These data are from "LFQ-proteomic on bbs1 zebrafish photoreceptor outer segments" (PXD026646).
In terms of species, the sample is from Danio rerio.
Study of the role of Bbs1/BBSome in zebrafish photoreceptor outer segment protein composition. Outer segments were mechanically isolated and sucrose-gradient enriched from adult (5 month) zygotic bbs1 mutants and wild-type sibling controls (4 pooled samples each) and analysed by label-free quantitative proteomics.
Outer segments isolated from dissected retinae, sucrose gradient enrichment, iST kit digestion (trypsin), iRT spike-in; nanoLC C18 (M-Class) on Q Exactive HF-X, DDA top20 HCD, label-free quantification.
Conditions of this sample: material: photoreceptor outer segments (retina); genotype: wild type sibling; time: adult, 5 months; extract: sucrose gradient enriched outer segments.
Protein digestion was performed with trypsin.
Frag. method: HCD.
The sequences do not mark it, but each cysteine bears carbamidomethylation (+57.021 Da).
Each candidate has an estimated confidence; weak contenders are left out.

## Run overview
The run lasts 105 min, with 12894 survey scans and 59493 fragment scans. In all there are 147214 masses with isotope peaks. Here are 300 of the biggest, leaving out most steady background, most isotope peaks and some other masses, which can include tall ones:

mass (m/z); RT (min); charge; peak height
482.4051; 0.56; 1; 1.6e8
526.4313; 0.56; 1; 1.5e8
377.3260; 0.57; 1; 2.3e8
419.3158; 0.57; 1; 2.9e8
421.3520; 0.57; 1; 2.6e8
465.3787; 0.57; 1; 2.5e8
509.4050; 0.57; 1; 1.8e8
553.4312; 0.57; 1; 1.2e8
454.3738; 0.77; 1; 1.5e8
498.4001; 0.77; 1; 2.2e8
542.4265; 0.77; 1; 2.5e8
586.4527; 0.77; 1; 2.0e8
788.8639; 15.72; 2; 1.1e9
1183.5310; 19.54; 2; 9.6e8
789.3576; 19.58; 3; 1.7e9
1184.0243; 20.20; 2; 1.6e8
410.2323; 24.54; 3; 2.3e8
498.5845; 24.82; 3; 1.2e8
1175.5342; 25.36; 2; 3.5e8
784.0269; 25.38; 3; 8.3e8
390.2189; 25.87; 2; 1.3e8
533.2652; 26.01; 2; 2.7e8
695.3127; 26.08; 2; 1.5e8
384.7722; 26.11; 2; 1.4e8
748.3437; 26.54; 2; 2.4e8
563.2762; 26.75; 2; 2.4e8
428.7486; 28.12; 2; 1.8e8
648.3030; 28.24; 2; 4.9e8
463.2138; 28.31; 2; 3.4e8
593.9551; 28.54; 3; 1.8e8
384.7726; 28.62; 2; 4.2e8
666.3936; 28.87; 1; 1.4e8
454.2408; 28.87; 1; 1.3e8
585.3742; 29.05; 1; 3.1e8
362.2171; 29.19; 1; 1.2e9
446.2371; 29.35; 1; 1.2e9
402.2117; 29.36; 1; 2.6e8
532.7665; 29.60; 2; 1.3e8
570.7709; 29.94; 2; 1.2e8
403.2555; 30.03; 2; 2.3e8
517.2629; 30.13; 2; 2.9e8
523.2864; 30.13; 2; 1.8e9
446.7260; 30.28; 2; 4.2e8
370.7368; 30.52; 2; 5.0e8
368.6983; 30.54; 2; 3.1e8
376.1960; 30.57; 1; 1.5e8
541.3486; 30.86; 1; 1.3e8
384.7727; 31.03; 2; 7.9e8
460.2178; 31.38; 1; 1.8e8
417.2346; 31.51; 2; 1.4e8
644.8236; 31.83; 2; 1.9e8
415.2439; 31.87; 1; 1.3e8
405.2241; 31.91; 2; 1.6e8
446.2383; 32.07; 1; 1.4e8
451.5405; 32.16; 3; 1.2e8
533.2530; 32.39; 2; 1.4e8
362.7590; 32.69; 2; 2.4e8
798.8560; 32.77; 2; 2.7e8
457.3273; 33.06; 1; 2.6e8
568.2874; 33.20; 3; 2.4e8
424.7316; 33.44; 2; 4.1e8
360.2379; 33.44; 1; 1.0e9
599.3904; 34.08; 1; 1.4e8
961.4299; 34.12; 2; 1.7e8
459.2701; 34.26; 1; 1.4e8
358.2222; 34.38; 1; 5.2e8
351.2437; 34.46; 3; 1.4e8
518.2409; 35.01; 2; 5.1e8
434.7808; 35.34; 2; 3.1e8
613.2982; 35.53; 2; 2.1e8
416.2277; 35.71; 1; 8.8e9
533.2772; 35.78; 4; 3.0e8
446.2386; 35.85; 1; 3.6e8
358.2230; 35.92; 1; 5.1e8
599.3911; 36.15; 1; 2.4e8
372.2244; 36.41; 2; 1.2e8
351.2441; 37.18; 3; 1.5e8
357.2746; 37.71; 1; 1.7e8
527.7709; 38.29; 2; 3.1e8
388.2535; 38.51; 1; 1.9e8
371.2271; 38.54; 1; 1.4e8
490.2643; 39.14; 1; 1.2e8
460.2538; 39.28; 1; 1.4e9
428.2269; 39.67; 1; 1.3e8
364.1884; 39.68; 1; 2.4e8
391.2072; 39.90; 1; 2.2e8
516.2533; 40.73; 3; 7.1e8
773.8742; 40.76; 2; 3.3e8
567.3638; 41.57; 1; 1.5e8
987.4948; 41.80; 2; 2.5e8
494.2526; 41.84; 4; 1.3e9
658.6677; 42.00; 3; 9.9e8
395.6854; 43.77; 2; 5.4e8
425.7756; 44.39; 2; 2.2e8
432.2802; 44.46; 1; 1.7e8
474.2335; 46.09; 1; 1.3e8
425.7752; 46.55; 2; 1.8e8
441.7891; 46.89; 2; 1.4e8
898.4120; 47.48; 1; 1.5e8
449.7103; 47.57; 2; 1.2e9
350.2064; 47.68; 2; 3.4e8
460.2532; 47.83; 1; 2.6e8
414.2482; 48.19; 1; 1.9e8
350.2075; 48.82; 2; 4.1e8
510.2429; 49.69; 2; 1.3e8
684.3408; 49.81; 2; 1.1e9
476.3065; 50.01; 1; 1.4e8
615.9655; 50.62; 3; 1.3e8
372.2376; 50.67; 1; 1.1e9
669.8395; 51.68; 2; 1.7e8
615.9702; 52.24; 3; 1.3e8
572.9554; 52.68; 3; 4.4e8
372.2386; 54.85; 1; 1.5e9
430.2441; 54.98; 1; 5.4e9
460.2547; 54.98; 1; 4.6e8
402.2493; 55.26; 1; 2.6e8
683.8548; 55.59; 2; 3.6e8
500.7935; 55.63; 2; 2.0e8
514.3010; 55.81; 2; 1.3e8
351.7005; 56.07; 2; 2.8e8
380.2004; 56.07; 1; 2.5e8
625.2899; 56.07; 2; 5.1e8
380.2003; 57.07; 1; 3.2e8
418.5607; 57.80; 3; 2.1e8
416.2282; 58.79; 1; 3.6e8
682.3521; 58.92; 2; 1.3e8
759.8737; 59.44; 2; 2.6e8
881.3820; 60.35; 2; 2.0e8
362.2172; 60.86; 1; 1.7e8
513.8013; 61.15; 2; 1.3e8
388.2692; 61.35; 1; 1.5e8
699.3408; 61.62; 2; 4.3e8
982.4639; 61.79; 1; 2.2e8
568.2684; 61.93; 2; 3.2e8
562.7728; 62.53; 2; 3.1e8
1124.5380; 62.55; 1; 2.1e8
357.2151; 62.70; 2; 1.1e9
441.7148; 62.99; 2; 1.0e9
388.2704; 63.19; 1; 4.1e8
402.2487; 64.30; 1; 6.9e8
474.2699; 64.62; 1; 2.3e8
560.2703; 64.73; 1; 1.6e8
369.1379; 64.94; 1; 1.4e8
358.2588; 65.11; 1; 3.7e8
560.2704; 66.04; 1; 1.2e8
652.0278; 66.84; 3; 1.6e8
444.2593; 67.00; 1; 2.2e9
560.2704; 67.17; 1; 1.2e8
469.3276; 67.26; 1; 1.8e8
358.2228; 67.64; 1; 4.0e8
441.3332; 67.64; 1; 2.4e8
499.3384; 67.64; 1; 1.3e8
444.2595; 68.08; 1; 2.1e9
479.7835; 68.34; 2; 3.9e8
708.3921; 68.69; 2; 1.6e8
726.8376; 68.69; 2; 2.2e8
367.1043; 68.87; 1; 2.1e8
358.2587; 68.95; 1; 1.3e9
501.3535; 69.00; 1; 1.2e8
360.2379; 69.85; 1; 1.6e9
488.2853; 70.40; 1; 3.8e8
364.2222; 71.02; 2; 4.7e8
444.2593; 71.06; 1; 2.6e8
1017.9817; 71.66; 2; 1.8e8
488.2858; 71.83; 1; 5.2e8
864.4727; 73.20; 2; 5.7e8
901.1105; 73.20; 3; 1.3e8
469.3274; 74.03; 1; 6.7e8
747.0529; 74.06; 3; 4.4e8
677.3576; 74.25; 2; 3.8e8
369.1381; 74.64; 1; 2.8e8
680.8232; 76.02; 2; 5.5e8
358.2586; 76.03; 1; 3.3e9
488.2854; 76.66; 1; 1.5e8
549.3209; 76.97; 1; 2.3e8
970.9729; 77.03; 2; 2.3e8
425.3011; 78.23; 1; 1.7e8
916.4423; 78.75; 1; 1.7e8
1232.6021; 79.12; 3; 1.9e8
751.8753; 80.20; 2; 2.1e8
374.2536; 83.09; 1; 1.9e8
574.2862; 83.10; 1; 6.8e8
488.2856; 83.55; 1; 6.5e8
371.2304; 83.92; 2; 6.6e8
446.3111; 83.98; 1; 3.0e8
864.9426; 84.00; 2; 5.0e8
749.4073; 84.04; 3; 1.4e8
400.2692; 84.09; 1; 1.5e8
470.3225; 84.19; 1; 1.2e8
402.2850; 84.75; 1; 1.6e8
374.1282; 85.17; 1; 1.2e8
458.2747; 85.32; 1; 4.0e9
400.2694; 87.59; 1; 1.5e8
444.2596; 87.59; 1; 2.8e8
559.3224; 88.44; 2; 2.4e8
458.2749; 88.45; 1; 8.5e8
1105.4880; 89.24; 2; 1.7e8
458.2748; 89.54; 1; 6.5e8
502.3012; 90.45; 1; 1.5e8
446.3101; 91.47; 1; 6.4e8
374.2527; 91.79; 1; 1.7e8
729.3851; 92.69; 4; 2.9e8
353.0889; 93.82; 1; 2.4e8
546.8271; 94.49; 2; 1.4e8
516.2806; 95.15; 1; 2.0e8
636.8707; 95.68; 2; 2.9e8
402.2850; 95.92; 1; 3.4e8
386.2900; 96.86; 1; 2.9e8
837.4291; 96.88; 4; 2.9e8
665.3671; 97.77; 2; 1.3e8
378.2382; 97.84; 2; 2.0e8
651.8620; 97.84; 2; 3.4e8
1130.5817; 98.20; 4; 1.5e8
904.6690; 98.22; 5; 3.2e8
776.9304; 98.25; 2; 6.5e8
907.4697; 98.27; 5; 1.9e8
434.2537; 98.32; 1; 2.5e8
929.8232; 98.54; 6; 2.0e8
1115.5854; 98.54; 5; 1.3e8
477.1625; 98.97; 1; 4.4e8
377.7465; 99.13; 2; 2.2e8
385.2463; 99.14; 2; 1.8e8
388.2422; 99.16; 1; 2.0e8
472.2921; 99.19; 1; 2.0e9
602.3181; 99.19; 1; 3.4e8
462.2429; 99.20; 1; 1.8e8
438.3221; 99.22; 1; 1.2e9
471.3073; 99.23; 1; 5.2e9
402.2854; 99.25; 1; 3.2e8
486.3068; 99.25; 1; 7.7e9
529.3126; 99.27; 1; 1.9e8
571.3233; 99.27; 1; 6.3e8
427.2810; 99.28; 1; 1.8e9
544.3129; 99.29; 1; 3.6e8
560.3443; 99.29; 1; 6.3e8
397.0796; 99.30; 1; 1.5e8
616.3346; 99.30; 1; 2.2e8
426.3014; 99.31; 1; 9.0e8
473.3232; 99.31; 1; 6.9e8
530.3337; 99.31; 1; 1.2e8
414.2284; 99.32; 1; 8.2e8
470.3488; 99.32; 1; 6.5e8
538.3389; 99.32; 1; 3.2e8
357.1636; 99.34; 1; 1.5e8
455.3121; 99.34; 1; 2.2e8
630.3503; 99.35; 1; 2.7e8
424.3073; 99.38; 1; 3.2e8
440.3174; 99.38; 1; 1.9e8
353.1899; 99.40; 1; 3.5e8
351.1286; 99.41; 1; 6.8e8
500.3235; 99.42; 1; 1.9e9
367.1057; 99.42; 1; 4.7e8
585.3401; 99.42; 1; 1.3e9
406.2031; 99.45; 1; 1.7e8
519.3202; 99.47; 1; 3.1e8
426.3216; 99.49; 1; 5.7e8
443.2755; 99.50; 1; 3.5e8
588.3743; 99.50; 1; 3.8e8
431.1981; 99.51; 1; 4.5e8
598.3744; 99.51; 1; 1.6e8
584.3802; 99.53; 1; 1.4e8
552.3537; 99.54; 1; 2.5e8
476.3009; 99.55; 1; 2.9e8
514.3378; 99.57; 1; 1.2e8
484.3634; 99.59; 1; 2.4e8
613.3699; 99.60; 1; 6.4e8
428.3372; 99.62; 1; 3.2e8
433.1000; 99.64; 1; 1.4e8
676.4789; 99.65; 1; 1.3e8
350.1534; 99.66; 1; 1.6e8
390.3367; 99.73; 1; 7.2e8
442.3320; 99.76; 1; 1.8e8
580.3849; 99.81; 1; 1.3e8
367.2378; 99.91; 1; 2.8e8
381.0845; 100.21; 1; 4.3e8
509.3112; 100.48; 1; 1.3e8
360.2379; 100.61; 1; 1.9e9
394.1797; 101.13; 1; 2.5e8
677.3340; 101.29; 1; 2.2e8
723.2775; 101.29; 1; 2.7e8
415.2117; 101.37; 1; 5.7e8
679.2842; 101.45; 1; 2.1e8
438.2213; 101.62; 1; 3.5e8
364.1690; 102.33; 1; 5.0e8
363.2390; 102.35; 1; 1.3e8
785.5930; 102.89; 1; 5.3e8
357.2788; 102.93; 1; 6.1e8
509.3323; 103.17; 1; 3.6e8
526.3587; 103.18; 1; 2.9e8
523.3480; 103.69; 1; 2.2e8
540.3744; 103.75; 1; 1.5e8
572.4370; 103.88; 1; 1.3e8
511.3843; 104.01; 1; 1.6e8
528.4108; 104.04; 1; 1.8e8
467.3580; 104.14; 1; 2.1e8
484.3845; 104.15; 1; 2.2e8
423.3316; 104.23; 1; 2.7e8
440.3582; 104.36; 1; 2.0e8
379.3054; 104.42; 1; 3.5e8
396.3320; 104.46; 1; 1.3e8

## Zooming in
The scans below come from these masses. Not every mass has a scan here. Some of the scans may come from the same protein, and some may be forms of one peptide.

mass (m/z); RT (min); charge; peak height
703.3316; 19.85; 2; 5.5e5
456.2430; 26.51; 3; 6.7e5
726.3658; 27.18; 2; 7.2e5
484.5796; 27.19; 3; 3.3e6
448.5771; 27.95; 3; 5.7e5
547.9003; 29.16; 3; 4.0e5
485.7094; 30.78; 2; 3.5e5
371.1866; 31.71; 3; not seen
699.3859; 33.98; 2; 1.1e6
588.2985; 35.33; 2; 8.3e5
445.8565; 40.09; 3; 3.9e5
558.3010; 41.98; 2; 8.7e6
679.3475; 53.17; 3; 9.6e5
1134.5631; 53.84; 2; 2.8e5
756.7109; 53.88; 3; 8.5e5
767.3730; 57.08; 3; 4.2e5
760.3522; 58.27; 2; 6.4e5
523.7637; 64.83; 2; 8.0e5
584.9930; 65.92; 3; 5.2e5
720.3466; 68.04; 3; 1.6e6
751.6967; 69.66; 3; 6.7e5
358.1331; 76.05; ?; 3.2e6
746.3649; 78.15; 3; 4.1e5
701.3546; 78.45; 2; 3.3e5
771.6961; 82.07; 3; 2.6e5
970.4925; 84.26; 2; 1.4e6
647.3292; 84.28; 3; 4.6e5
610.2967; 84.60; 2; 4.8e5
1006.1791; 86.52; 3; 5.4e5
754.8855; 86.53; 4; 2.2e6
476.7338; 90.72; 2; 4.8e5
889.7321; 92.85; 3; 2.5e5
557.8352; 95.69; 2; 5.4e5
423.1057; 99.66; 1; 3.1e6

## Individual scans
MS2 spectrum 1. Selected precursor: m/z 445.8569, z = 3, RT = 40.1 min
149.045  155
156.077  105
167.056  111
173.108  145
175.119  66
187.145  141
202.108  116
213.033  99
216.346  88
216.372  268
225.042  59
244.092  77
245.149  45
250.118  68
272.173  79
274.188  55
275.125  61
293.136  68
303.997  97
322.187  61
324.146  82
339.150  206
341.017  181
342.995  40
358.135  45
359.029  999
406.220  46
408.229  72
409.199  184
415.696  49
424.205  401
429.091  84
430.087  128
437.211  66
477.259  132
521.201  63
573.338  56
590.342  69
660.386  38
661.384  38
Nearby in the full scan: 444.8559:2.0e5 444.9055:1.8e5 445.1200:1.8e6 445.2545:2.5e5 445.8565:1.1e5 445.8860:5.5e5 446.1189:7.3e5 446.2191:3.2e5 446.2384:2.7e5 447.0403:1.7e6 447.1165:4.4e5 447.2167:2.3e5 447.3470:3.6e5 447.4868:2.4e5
Ion assignments: -
Suggested sequence: none found

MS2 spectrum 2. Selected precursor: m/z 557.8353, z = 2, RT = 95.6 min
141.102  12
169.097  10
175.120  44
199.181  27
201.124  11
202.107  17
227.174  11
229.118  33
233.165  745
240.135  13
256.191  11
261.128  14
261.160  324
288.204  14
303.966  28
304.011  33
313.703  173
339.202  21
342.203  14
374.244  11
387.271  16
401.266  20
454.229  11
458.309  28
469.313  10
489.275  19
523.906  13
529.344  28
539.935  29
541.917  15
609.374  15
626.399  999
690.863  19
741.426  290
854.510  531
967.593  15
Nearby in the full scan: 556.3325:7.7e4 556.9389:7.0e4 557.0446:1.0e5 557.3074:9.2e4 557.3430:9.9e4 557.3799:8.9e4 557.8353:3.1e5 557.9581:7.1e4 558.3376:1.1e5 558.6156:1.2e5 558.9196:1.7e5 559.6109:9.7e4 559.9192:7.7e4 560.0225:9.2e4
Ion assignments: {"175.120": "y1", "288.204": "y2", "387.271": "y3", "854.510": "y8", "967.593": "y9", "261.160": "b2", "233.165": "a2", "201.124": "internal LD-CO", "229.118": "internal LD"}
Suggested sequence: FLAALDPVLR
Confidence: uncertain, 60%
Could also be: n/a

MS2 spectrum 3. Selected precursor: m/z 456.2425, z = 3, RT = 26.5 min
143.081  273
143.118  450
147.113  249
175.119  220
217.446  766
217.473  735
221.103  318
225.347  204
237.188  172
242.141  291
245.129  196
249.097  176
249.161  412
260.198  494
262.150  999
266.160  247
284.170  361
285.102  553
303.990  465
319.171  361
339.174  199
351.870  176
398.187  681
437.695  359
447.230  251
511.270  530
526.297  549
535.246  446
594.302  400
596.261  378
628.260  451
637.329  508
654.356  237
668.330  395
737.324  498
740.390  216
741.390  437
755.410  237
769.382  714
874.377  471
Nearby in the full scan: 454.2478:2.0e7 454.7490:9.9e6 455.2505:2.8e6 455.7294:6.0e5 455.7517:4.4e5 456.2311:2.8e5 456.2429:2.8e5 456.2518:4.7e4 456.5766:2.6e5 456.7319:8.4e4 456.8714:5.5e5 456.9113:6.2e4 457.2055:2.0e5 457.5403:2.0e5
Ion assignments: {"147.113": "y1", "284.170": "y2", "526.297": "y4", "654.356": "y5", "755.410": "y6", "285.102": "b2", "398.187": "b3", "511.270": "b4", "266.160": "y2-H2O", "637.329": "y5-NH3", "319.171": "y5-NH3(2+)", "221.103": "b2-CH4SO", "594.302": "b5-H2O"}
Suggested sequence: M[Oxidation]HIITTQIEHK
Confidence: secure, 99%
Could also be: n/a

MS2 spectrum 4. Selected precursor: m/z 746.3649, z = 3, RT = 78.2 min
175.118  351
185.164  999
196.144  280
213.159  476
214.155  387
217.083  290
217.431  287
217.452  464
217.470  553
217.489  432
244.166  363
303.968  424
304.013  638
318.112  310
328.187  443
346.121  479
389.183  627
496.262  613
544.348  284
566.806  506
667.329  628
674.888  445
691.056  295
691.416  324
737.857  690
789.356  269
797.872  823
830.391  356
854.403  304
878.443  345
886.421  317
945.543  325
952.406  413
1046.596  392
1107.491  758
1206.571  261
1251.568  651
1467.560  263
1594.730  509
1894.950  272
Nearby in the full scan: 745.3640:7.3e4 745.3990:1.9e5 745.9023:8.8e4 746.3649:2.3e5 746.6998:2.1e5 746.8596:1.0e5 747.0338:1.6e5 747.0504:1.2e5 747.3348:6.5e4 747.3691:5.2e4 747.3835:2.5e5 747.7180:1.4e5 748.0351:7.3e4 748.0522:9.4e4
Ion assignments: {"175.118": "y1", "496.262": "y4", "667.329": "y6", "830.391": "y7", "1107.491": "y9", "1206.571": "y10", "1594.730": "y13", "797.872": "y13(2+)", "854.403": "y14(2+)", "213.159": "b2", "328.187": "b3", "789.356": "y13-NH3(2+)", "185.164": "a2", "318.112": "internal DAM", "389.183": "internal PYQ"}
Suggested sequence: VLDAMLPYQVNYYGNPHSR
Confidence: secure, 99%
Could also be: n/a

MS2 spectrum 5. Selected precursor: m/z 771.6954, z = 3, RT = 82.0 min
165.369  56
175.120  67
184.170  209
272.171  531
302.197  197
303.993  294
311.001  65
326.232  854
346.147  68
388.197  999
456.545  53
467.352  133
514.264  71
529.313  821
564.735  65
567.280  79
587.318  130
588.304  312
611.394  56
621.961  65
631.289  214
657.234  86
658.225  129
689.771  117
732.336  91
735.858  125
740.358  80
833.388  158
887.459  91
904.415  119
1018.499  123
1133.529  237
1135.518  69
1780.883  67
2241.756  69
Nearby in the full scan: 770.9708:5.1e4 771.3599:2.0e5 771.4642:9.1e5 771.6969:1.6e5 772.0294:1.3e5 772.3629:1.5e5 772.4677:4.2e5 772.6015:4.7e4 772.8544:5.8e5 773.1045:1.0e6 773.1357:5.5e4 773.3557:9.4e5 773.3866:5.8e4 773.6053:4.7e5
Ion assignments: {"175.120": "y1", "272.171": "y2", "631.289": "y5", "732.336": "y6", "833.388": "y7", "904.415": "y8", "514.264": "b4", "887.459": "b7", "1018.499": "b8", "1133.529": "b9", "740.358": "b12(2+)"}
Suggested sequence: DELRPLYMDFQATTPM[Oxidation]DPR isolated at M+1
Confidence: secure, 99%
Could also be: n/a

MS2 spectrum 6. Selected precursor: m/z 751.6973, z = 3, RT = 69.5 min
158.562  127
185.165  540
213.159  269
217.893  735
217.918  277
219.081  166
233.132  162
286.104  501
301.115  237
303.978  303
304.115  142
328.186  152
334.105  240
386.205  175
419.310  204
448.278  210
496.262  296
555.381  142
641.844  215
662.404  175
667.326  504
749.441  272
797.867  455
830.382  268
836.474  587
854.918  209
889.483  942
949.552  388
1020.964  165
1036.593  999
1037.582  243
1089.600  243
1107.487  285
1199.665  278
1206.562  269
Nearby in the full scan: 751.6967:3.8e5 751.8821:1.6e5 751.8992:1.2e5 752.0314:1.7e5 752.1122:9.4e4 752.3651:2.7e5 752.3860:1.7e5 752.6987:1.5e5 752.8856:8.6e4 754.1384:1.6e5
Relative to scan 4, this peptide measures about 16.00 Da heavier. Recurring here: that scan's b2, b3, y4, y6, y7, y9, y10 and y13(2+).
Ion assignments: {"496.262": "y4", "667.326": "y6", "830.382": "y7", "1107.487": "y9", "1206.562": "y10", "797.867": "y13(2+)", "1020.964": "y17(2+)", "213.159": "b2", "328.186": "b3", "185.165": "a2", "334.105": "internal DAM[Oxidation]"}
Suggested sequence: VLDAM[Oxidation]LPYQVNYYGNPHSR
Confidence: probable, 90%
Could also be: n/a

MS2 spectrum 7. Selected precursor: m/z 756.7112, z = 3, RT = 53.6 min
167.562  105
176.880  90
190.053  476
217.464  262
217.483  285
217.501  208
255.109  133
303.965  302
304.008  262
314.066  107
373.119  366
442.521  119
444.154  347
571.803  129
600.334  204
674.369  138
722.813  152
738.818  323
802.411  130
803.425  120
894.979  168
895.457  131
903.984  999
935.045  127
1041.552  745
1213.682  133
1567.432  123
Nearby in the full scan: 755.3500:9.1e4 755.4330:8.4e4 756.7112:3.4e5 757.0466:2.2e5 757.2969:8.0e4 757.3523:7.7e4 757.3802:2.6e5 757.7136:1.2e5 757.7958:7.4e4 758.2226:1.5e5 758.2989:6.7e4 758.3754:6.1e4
Ion assignments: {"600.334": "y6", "1041.552": "y11", "571.803": "y12(2+)", "903.984": "y20(2+)", "190.053": "b1", "894.979": "y20-H2O(2+)", "895.457": "y20-NH3(2+)", "373.119": "b3-H2O", "444.154": "b4-H2O"}
Suggested sequence: [Acetyl]-M[Oxidation]NSAPPAGSALATPAATTGPTTPK
Confidence: uncertain, 60%
Could also be: n/a

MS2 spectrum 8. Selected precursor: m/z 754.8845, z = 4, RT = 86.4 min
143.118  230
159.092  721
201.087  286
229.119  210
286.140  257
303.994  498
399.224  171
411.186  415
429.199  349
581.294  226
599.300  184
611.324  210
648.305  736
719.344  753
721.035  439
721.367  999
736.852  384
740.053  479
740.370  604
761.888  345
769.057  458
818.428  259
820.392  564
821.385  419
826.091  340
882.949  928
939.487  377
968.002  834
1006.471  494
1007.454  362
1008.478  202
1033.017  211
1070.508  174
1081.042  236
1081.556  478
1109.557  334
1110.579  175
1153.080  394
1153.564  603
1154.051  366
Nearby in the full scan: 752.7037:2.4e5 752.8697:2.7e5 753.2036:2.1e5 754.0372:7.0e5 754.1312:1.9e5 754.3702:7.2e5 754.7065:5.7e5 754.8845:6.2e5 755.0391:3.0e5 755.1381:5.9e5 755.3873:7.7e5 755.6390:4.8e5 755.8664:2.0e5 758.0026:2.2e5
Ion assignments: {"611.324": "y5", "761.888": "y13(2+)", "818.428": "y14(2+)", "882.949": "y15(2+)", "939.487": "y16(2+)", "968.002": "y17(2+)", "1081.042": "y19(2+)", "721.035": "y19(3+)", "1109.557": "y20(2+)", "740.053": "y20(3+)", "1153.080": "y21(2+)", "769.057": "y21(3+)", "201.087": "b2", "429.199": "b4", "599.300": "b6", "411.186": "b4-H2O", "581.294": "b6-H2O", "229.119": "internal LD", "286.140": "internal DLG", "399.224": "internal LDLG", "721.367": "y19(3+) iso1"}
Suggested sequence: EALDLGISGPEGIEISRPEELEAEAVHR
Confidence: probable, 90%
Could also be: n/a

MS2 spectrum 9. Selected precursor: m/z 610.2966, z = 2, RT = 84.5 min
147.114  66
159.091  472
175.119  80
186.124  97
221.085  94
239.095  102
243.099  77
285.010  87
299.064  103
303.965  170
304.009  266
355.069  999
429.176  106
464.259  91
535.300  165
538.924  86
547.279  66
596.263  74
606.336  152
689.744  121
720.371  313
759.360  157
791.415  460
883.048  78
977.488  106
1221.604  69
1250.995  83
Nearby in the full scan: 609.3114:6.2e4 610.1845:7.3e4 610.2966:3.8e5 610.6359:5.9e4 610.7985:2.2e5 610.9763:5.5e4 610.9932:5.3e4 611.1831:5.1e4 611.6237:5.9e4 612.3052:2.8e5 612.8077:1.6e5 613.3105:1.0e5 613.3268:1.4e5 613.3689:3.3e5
Ion assignments: {"175.119": "y1", "464.259": "y4", "535.300": "y5", "606.336": "y6", "720.371": "y7", "791.415": "y8", "977.488": "y9", "243.099": "b2", "429.176": "b3", "159.091": "imm W"}
Suggested sequence: [Acetyl]-AEWANAAFAAR
Confidence: secure, 99%
Could also be: n/a

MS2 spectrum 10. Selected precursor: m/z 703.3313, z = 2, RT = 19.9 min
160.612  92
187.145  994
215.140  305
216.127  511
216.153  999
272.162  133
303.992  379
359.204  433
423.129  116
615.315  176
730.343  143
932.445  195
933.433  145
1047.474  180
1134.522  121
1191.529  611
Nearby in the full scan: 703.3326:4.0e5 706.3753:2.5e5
Ion assignments: {"359.204": "y3", "615.315": "y5", "730.343": "y6", "932.445": "y8", "1134.522": "y10", "1191.529": "y11", "215.140": "b2", "272.162": "b3", "1047.474": "b10", "187.145": "a2"}
Suggested sequence: TLGSDTTDQQPSR
Confidence: secure, 99%
Could also be: n/a

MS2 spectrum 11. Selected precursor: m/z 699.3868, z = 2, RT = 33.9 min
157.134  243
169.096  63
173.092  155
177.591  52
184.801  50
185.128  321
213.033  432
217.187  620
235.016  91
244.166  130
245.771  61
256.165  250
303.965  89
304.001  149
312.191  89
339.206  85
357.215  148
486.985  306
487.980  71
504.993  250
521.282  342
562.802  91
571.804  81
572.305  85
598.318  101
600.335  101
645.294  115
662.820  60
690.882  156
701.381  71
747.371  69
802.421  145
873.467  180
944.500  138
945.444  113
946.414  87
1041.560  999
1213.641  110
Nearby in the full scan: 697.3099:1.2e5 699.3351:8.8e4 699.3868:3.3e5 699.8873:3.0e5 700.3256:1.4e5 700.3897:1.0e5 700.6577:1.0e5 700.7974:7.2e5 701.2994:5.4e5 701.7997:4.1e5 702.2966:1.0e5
Ion assignments: {"244.166": "y2", "600.335": "y6", "701.381": "y7", "802.421": "y8", "873.467": "y9", "944.500": "y10", "1041.560": "y11", "521.282": "y11(2+)", "571.804": "y12(2+)", "1213.641": "y13", "185.128": "b2", "256.165": "b3", "357.215": "b4", "562.802": "y12-H2O(2+)", "598.318": "y13-H2O(2+)", "339.206": "b4-H2O", "157.134": "a2", "690.882": "prec-NH3(2+)", "169.096": "internal PA", "173.092": "internal AT", "572.305": "y12(2+) iso1"}
Suggested sequence: ALATPAATTGPTTPK
Confidence: secure, 99%
Could also be: n/a

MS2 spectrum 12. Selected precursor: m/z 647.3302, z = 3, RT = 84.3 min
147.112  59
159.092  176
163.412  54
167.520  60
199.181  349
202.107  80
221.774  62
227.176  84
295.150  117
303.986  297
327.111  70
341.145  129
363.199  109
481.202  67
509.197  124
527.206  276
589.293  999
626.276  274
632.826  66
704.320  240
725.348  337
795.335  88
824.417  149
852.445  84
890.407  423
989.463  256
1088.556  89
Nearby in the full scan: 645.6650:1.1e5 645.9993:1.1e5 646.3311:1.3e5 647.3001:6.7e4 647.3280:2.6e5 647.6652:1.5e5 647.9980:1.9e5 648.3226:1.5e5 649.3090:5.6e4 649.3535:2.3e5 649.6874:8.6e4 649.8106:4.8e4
Ion assignments: {"363.199": "y3", "589.293": "y5", "295.150": "y5(2+)", "704.320": "y6", "890.407": "y7", "989.463": "y8", "227.176": "b2", "852.445": "b9", "199.181": "a2", "341.145": "internal PGAD", "527.206": "internal PGADAD", "159.092": "imm W"}
Suggested sequence: IIPGADADVVVWDPESTR
Confidence: probable, 90%
Could also be: n/a

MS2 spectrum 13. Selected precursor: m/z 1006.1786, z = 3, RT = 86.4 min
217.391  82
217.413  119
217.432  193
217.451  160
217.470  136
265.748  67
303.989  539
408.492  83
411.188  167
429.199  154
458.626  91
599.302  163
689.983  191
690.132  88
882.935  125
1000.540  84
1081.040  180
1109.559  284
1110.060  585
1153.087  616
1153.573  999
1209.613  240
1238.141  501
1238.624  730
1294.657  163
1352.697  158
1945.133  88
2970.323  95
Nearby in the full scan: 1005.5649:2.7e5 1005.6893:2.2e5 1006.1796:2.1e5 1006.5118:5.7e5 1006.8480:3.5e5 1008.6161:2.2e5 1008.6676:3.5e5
Same neutral mass as scan 8, at another charge and at about the same time. The peaks in common include that scan's b4, b6, y15(2+), y19(2+), y20(2+) and y21(2+).
Ion assignments: {"882.935": "y15(2+)", "1081.040": "y19(2+)", "1109.559": "y20(2+)", "1153.087": "y21(2+)", "1209.613": "y22(2+)", "1238.141": "y23(2+)", "1294.657": "y24(2+)", "429.199": "b4", "599.302": "b6", "411.188": "b4-H2O", "1110.060": "y20(2+) iso1"}
Suggested sequence: EALDLGISGPEGIEISRPEELEAEAVHR
Confidence: probable, 90%
Could also be: n/a

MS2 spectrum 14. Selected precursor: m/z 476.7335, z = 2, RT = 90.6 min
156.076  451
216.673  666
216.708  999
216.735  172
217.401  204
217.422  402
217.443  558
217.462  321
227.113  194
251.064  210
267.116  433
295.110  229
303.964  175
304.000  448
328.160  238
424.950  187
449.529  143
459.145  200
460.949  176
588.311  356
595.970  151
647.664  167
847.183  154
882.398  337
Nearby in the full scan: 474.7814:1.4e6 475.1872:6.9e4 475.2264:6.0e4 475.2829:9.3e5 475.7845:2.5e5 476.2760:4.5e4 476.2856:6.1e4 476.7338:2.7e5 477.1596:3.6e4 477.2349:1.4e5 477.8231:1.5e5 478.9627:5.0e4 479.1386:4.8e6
Ion assignments: -
Suggested sequence: no peptide assigned

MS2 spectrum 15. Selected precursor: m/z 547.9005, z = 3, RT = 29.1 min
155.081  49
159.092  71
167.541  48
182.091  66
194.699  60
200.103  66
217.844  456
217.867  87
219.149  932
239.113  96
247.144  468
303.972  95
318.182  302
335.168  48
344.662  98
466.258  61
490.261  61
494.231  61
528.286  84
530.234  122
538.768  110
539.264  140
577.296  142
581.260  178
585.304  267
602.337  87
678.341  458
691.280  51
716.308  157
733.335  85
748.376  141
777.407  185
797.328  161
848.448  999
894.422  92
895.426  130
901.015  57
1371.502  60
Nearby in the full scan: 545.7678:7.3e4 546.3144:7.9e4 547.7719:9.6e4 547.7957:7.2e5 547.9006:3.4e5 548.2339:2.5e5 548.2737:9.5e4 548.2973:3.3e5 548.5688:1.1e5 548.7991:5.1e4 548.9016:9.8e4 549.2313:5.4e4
Ion assignments: {"494.231": "y4", "581.260": "y5", "797.328": "y7", "239.113": "b2", "530.234": "b5", "716.308": "b6", "733.335": "y7-CH4SO", "159.092": "imm W"}
Suggested sequence: THAYGWESESAM[Oxidation]EK
Confidence: probable, 90%
Could also be: n/a
Looks chimeric with: FVAVTSSNAAK, charge 2, m/z 547.80; its peaks: b2 247.144, b3 318.182, y5 490.261, y6 577.296, y7 678.341, y8 777.407, y9 848.448

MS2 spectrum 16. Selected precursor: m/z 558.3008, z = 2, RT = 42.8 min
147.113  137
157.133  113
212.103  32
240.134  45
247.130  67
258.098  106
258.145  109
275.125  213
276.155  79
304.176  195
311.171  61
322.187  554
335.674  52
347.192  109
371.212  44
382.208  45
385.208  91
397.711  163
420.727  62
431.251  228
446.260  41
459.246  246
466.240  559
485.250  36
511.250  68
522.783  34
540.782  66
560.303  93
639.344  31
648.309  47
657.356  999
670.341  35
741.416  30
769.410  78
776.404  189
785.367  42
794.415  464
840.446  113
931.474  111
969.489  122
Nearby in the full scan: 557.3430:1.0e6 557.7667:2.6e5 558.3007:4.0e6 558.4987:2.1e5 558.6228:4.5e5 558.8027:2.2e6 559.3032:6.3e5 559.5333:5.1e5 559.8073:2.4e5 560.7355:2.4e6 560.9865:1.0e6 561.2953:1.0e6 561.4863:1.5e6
Ion assignments: -
Suggested sequence: no reliable match

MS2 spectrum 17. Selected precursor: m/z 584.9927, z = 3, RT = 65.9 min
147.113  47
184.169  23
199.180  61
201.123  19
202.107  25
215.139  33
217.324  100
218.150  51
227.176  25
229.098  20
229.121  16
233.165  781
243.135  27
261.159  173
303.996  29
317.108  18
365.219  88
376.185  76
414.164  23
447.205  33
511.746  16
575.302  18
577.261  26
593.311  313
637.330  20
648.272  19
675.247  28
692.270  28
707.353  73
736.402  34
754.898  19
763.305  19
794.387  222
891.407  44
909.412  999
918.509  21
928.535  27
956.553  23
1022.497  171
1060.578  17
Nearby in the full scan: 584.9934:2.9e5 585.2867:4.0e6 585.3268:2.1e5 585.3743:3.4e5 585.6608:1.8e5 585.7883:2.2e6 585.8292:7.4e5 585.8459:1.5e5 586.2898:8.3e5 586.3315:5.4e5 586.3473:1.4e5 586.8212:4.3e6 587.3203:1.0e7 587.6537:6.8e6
Ion assignments: {"147.113": "y1", "637.330": "y5", "736.402": "y6", "1060.578": "y9", "707.353": "y12(2+)", "227.176": "b2", "918.509": "b8", "754.898": "y13-H2O(2+)", "199.180": "a2"}
Suggested sequence: LLLEHSPQVVNFQTK
Confidence: probable, 90%
Could also be: n/a
Looks chimeric with: FLDSNPMFAK, charge 2, m/z 585.29; its peaks: y2 218.150, b2 261.159, y3 365.219, b3 376.185, b5 577.261, y5 593.311, y7 794.387, y8 909.412, y9 1022.497

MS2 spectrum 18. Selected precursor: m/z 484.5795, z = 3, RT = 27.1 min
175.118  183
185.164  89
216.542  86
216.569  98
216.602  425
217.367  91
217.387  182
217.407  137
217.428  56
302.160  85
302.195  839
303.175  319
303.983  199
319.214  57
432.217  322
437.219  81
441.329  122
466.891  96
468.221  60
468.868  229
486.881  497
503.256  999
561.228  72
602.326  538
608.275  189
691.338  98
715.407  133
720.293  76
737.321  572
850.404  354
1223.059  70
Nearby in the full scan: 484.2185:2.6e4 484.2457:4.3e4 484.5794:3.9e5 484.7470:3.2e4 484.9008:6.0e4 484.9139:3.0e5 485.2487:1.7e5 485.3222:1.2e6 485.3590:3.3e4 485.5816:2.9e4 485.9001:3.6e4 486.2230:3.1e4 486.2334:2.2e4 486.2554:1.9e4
Ion assignments: {"175.118": "y1", "303.175": "y3", "432.217": "y4", "503.256": "y5", "602.326": "y6", "715.407": "y7", "437.219": "b4", "608.275": "b6", "737.321": "b7", "850.404": "b8", "720.293": "b7-NH3"}
Suggested sequence: VHAENGELVAEGAR
Confidence: secure, 99%
Could also be: n/a

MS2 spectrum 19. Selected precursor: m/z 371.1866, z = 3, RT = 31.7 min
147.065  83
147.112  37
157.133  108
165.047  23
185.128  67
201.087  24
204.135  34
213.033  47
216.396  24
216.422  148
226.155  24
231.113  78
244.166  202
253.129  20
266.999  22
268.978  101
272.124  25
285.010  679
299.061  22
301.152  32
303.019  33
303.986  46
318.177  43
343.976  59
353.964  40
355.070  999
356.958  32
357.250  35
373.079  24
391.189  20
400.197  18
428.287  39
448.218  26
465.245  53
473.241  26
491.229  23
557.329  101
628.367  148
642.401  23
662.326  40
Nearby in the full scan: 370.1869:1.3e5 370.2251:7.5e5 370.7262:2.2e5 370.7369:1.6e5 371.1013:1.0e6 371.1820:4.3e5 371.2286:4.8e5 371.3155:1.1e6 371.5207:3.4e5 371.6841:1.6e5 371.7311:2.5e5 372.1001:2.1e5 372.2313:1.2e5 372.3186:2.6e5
Ion assignments: -
Suggested sequence: not identified

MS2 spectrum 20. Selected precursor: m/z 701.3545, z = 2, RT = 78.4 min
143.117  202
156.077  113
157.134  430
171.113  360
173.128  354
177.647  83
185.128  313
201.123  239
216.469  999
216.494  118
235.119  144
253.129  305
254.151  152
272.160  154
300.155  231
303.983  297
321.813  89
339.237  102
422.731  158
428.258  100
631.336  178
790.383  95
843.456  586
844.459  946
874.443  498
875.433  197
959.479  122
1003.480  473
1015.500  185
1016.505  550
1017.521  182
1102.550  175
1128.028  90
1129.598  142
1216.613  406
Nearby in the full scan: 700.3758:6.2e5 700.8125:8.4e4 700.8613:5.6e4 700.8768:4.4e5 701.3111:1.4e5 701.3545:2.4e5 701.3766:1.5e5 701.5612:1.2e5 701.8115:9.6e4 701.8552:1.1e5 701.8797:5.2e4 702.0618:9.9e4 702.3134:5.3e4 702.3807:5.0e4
Ion assignments: {"631.336": "y5", "874.443": "y7", "1003.480": "y8", "1102.550": "y9", "171.113": "b2", "300.155": "b3", "143.117": "a2", "272.160": "a3"}
Suggested sequence: GLEVEGWEVVER
Confidence: probable, 90%
Could also be: n/a

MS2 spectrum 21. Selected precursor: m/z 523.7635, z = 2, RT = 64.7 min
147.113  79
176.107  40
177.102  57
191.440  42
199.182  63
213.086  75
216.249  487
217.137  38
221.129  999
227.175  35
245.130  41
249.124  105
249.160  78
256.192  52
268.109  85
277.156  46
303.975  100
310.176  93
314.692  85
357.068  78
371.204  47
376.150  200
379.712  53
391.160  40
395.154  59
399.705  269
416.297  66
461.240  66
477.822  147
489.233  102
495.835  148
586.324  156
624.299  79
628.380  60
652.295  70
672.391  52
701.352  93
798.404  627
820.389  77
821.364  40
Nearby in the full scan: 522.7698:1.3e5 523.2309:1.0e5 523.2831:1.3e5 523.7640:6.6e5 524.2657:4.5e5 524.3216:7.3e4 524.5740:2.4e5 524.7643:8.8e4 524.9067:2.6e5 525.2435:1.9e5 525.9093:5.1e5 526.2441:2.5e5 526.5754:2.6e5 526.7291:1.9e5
Ion assignments: {"147.113": "y1", "310.176": "y2", "586.324": "y4", "701.352": "y5", "798.404": "y6", "399.705": "y6(2+)", "249.124": "b2", "221.129": "a2", "213.086": "internal PD", "245.130": "internal FP", "249.160": "internal YL-CO", "277.156": "internal YL", "376.150": "internal PDY", "489.233": "internal PDYL", "652.295": "internal PDYLY"}
Suggested sequence: TFPDYLYK
Confidence: secure, 99%
Could also be: n/a

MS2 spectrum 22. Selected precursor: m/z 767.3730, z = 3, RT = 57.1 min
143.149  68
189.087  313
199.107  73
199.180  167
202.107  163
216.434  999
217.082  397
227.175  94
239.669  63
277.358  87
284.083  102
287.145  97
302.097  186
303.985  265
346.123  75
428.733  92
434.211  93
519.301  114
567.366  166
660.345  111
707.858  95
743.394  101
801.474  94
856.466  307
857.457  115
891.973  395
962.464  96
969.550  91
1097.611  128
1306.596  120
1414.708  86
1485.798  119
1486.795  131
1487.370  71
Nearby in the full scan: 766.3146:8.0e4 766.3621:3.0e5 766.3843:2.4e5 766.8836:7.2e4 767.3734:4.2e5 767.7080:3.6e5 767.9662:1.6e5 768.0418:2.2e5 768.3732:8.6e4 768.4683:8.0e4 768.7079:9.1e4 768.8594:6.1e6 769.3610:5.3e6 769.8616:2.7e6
Ion assignments: {"660.345": "y6", "856.466": "y8", "428.733": "y8(2+)", "969.550": "y9", "1097.611": "y11", "743.394": "y15(2+)", "891.973": "y18(2+)", "217.082": "b2", "346.123": "b3", "189.087": "a2", "199.107": "internal PT", "302.097": "internal EGD"}
Suggested sequence: SEEGDPTVATDTGALPVHYAAAK
Confidence: probable, 90%
Could also be: n/a

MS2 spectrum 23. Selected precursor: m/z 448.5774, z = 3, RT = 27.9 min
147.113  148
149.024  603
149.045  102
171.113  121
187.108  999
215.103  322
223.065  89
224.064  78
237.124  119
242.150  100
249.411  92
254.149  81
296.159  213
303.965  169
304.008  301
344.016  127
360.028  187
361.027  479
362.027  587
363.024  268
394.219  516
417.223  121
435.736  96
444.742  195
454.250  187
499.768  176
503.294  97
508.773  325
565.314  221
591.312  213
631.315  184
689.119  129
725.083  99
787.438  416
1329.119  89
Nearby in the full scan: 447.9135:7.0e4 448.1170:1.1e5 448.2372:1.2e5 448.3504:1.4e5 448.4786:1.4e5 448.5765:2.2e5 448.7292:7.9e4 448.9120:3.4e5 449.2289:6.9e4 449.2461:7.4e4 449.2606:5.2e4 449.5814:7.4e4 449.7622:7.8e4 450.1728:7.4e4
Ion assignments: {"454.250": "y4", "591.312": "y5", "296.159": "y5(2+)", "787.438": "y7", "394.219": "y7(2+)", "444.742": "y8(2+)", "508.773": "y10(2+)", "565.314": "y11(2+)", "215.103": "b2", "435.736": "y8-H2O(2+)", "499.768": "y10-H2O(2+)", "187.108": "a2", "171.113": "internal LG", "242.150": "internal LGA"}
Suggested sequence: DVLGATPVHHAAR
Confidence: secure, 99%
Could also be: n/a

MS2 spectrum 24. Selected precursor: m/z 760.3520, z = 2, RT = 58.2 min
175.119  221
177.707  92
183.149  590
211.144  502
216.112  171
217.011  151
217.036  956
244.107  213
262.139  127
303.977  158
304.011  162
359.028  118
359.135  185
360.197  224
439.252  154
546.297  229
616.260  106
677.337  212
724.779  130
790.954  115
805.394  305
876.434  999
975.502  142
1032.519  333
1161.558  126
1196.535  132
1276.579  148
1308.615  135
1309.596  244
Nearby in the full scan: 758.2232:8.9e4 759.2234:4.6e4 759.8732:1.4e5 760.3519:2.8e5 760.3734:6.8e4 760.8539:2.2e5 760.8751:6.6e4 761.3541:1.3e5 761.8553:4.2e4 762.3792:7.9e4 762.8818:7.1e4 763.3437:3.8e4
Ion assignments: {"175.119": "y1", "360.197": "y3", "546.297": "y5", "677.337": "y6", "805.394": "y7", "876.434": "y8", "975.502": "y9", "1032.519": "y10", "1161.558": "y11", "1276.579": "y12", "244.107": "b2", "359.135": "b3", "216.112": "a2"}
Suggested sequence: GWDEGVAQMSVGQR
Confidence: secure, 99%
Could also be: n/a

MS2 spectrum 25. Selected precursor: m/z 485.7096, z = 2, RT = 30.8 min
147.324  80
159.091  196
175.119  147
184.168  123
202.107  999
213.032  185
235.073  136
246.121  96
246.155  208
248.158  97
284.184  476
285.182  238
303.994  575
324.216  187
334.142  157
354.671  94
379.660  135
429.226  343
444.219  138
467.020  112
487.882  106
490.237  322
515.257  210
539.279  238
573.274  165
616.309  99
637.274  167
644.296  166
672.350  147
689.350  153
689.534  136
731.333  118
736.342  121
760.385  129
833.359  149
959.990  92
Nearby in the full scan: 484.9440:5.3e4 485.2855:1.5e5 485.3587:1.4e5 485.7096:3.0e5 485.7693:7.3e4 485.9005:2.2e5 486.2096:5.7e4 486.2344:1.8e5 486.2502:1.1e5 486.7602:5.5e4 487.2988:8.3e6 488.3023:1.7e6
Ion assignments: {"175.119": "y1", "490.237": "y3", "637.274": "y4", "736.342": "y5", "235.073": "b2", "334.142": "b3", "573.274": "y4-CH4SO", "159.091": "imm W"}
Suggested sequence: M[Oxidation]SVM[Oxidation]WER
Confidence: secure, 99%
Could also be: n/a

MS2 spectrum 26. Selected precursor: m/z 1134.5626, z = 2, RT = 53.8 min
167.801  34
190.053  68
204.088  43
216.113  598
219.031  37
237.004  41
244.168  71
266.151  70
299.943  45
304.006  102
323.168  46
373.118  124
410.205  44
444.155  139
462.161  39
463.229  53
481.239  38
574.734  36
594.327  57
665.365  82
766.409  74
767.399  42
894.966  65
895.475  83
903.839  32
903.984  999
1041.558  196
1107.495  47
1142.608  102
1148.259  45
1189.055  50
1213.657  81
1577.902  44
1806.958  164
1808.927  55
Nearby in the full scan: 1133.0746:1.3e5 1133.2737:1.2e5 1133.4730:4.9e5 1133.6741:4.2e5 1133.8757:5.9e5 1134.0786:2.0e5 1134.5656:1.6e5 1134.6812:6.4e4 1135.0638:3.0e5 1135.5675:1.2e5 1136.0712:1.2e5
Compared with scan 11, the neutral mass is about 870.35 Da heavier. Recurring here: that scan's y2, y11 and y13.
Ion assignments: {"244.168": "y2", "1041.558": "y11", "1142.608": "y12", "1213.657": "y13", "1806.958": "y20", "903.984": "y20(2+)", "190.053": "b1", "462.161": "b4", "894.966": "y20-H2O(2+)", "895.475": "y20-NH3(2+)", "373.118": "b3-H2O", "444.155": "b4-H2O", "266.151": "internal APP", "410.205": "internal PPAGS", "481.239": "internal PPAGSA"}
Suggested sequence: [Acetyl]-M[Oxidation]NSAPPAGSALATPAATTGPTTPK
Confidence: probable, 90%
Could also be: n/a

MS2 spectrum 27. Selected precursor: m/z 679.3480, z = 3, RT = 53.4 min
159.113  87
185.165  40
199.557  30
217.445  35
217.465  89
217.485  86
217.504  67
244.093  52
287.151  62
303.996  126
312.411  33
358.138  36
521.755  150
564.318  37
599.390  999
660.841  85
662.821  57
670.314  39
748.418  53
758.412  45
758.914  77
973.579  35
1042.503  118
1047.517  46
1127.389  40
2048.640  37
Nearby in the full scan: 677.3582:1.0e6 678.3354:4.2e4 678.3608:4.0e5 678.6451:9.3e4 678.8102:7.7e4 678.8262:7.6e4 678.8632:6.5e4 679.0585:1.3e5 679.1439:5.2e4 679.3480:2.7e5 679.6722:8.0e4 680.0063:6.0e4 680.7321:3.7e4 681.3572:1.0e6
Ion assignments: -
Suggested sequence: unassigned

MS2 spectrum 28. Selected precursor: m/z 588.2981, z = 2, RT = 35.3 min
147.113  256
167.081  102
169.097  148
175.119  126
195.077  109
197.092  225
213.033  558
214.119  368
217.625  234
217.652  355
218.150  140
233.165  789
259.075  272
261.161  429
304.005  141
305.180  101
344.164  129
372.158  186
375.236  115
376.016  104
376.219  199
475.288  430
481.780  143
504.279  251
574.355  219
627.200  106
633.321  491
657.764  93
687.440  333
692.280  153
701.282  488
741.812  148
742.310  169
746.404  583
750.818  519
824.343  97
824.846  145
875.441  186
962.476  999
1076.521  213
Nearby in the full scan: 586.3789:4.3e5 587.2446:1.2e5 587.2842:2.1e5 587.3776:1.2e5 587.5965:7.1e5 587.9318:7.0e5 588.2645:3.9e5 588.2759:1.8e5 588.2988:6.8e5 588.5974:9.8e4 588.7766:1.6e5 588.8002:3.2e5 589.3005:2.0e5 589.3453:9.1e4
Ion assignments: {"175.119": "y1", "375.236": "y3", "504.279": "y4", "633.321": "y5", "746.404": "y6", "875.441": "y7", "962.476": "y8", "1076.521": "y9", "214.119": "b2", "197.092": "b2-NH3"}
Suggested sequence: VNSELEEVTR
Confidence: secure, 99%
Could also be: n/a

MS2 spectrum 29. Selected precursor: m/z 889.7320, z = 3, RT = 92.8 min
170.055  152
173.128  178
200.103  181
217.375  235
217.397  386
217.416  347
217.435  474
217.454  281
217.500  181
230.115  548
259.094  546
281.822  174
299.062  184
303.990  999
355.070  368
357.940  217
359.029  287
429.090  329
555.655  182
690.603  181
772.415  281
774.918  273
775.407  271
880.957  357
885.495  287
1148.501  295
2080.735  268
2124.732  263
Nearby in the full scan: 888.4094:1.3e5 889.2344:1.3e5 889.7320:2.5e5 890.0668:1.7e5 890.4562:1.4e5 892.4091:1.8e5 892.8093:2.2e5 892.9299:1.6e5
Ion assignments: -
Suggested sequence: none found

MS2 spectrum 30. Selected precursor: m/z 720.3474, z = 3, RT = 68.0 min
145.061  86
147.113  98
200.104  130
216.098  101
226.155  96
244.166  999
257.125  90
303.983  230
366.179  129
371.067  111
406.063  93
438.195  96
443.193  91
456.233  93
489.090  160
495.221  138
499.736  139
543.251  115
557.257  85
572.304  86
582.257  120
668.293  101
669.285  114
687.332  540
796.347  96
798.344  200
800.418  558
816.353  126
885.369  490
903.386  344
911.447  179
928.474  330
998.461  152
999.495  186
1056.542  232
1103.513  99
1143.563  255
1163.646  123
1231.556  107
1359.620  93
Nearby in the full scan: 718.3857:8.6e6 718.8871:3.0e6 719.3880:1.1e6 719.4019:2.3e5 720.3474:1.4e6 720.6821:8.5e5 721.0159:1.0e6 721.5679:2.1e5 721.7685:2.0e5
Ion assignments: {"147.113": "y1", "244.166": "y2", "572.304": "y5", "687.332": "y6", "800.418": "y7", "928.474": "y8", "1056.542": "y10", "1143.563": "y11", "366.179": "b3", "495.221": "b4", "582.257": "b5", "669.285": "b6", "816.353": "b7", "903.386": "b8", "1103.513": "b10", "1231.556": "b12", "1359.620": "b13", "226.155": "y2-H2O", "911.447": "y8-NH3", "456.233": "y8-NH3(2+)", "798.344": "b7-H2O", "885.369": "b8-H2O", "443.193": "b8-H2O(2+)", "998.461": "b9-H2O", "499.736": "b9-H2O(2+)", "543.251": "b10-H2O(2+)", "145.061": "internal SG", "200.104": "internal AQ", "216.098": "internal SGA", "257.125": "internal GAQ"}
Suggested sequence: DLHESSFSLSGAQIDDNVPK
Confidence: secure, 99%
Could also be: n/a

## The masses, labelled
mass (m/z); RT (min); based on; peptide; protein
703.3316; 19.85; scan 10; TLGSDTTDQQPSR; espn
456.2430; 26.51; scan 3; M[Oxidation]HIITTQIEHK; nfs1
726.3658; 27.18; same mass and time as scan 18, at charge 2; VHAENGELVAEGAR; dpysl5a
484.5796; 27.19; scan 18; VHAENGELVAEGAR; dpysl5a
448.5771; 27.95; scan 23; DVLGATPVHHAAR; espn
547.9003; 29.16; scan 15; THAYGWESESAM[Oxidation]EK; nfs1
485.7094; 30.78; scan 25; M[Oxidation]SVM[Oxidation]WER; dpysl5a
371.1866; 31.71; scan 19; no label; -
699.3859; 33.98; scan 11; ALATPAATTGPTTPK; pde6hb
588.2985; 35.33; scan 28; VNSELEEVTR; lmnb2
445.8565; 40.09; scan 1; no label; -
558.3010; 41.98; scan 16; no label; -
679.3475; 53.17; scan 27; no label; -
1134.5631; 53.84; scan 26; [Acetyl]-M[Oxidation]NSAPPAGSALATPAATTGPTTPK; pde6hb
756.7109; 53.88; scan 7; [Acetyl]-M[Oxidation]NSAPPAGSALATPAATTGPTTPK (uncertain); pde6hb, if the peptide is right
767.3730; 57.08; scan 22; SEEGDPTVATDTGALPVHYAAAK; espn
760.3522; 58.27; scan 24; GWDEGVAQMSVGQR; fkbp1aa
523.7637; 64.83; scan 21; TFPDYLYK; dpysl5a
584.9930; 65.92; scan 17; LLLEHSPQVVNFQTK; espn
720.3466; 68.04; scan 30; DLHESSFSLSGAQIDDNVPK; dpysl5a
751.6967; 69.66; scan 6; VLDAM[Oxidation]LPYQVNYYGNPHSR; nfs1
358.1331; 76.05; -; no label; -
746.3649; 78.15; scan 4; VLDAMLPYQVNYYGNPHSR; nfs1
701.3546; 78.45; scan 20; GLEVEGWEVVER; dnajc11b
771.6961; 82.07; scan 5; DELRPLYMDFQATTPM[Oxidation]DPR isolated at M+1; nfs1
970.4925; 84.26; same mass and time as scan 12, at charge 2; IIPGADADVVVWDPESTR; dpysl5a
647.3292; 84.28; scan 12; IIPGADADVVVWDPESTR; dpysl5a
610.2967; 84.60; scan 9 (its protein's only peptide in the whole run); [Acetyl]-AEWANAAFAAR; opn1lw2 (rests on one peptide)
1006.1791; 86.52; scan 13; EALDLGISGPEGIEISRPEELEAEAVHR; dpysl5a
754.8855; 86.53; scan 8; EALDLGISGPEGIEISRPEELEAEAVHR; dpysl5a
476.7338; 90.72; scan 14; no label; -
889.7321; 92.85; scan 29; no label; -
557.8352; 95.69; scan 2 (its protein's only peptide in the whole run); FLAALDPVLR (uncertain); Uncharacterized protein (A0AC58IRC4), if the peptide is right (rests on one peptide)
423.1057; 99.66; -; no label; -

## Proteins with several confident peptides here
- Scans 3, 4, 5, 6 and 15: 4 peptides of Cysteine desulfurase (nfs1, Q1LYQ9). These scans cover residues 48-99 and 141-151 of its 451 residues.
- Scans 8, 12, 13, 18, 21, 25 and 30: 6 peptides of Collapsin response mediator protein 5.1 (dpysl5a, Q52PJ7). These scans cover residues 190-231, 355-361, 394-411, 466-473 and 527-546 of its 564 residues.
- Scans 10, 17, 22 and 23: 4 peptides of Espin isoform X1 (espn, A0AC58G7W5). These scans cover residues 33-45, 126-148, 156-170 and 534-546 of its 895 residues.
- Scans 11 and 26: 2 peptides of Rhodopsin-sensitive cGMP 3',5'-cyclic phosphodiesterase subunit gamma (pde6hb, Q6P936). These scans cover residues 1-24 of its 87 residues. Scan 7 may belong here too.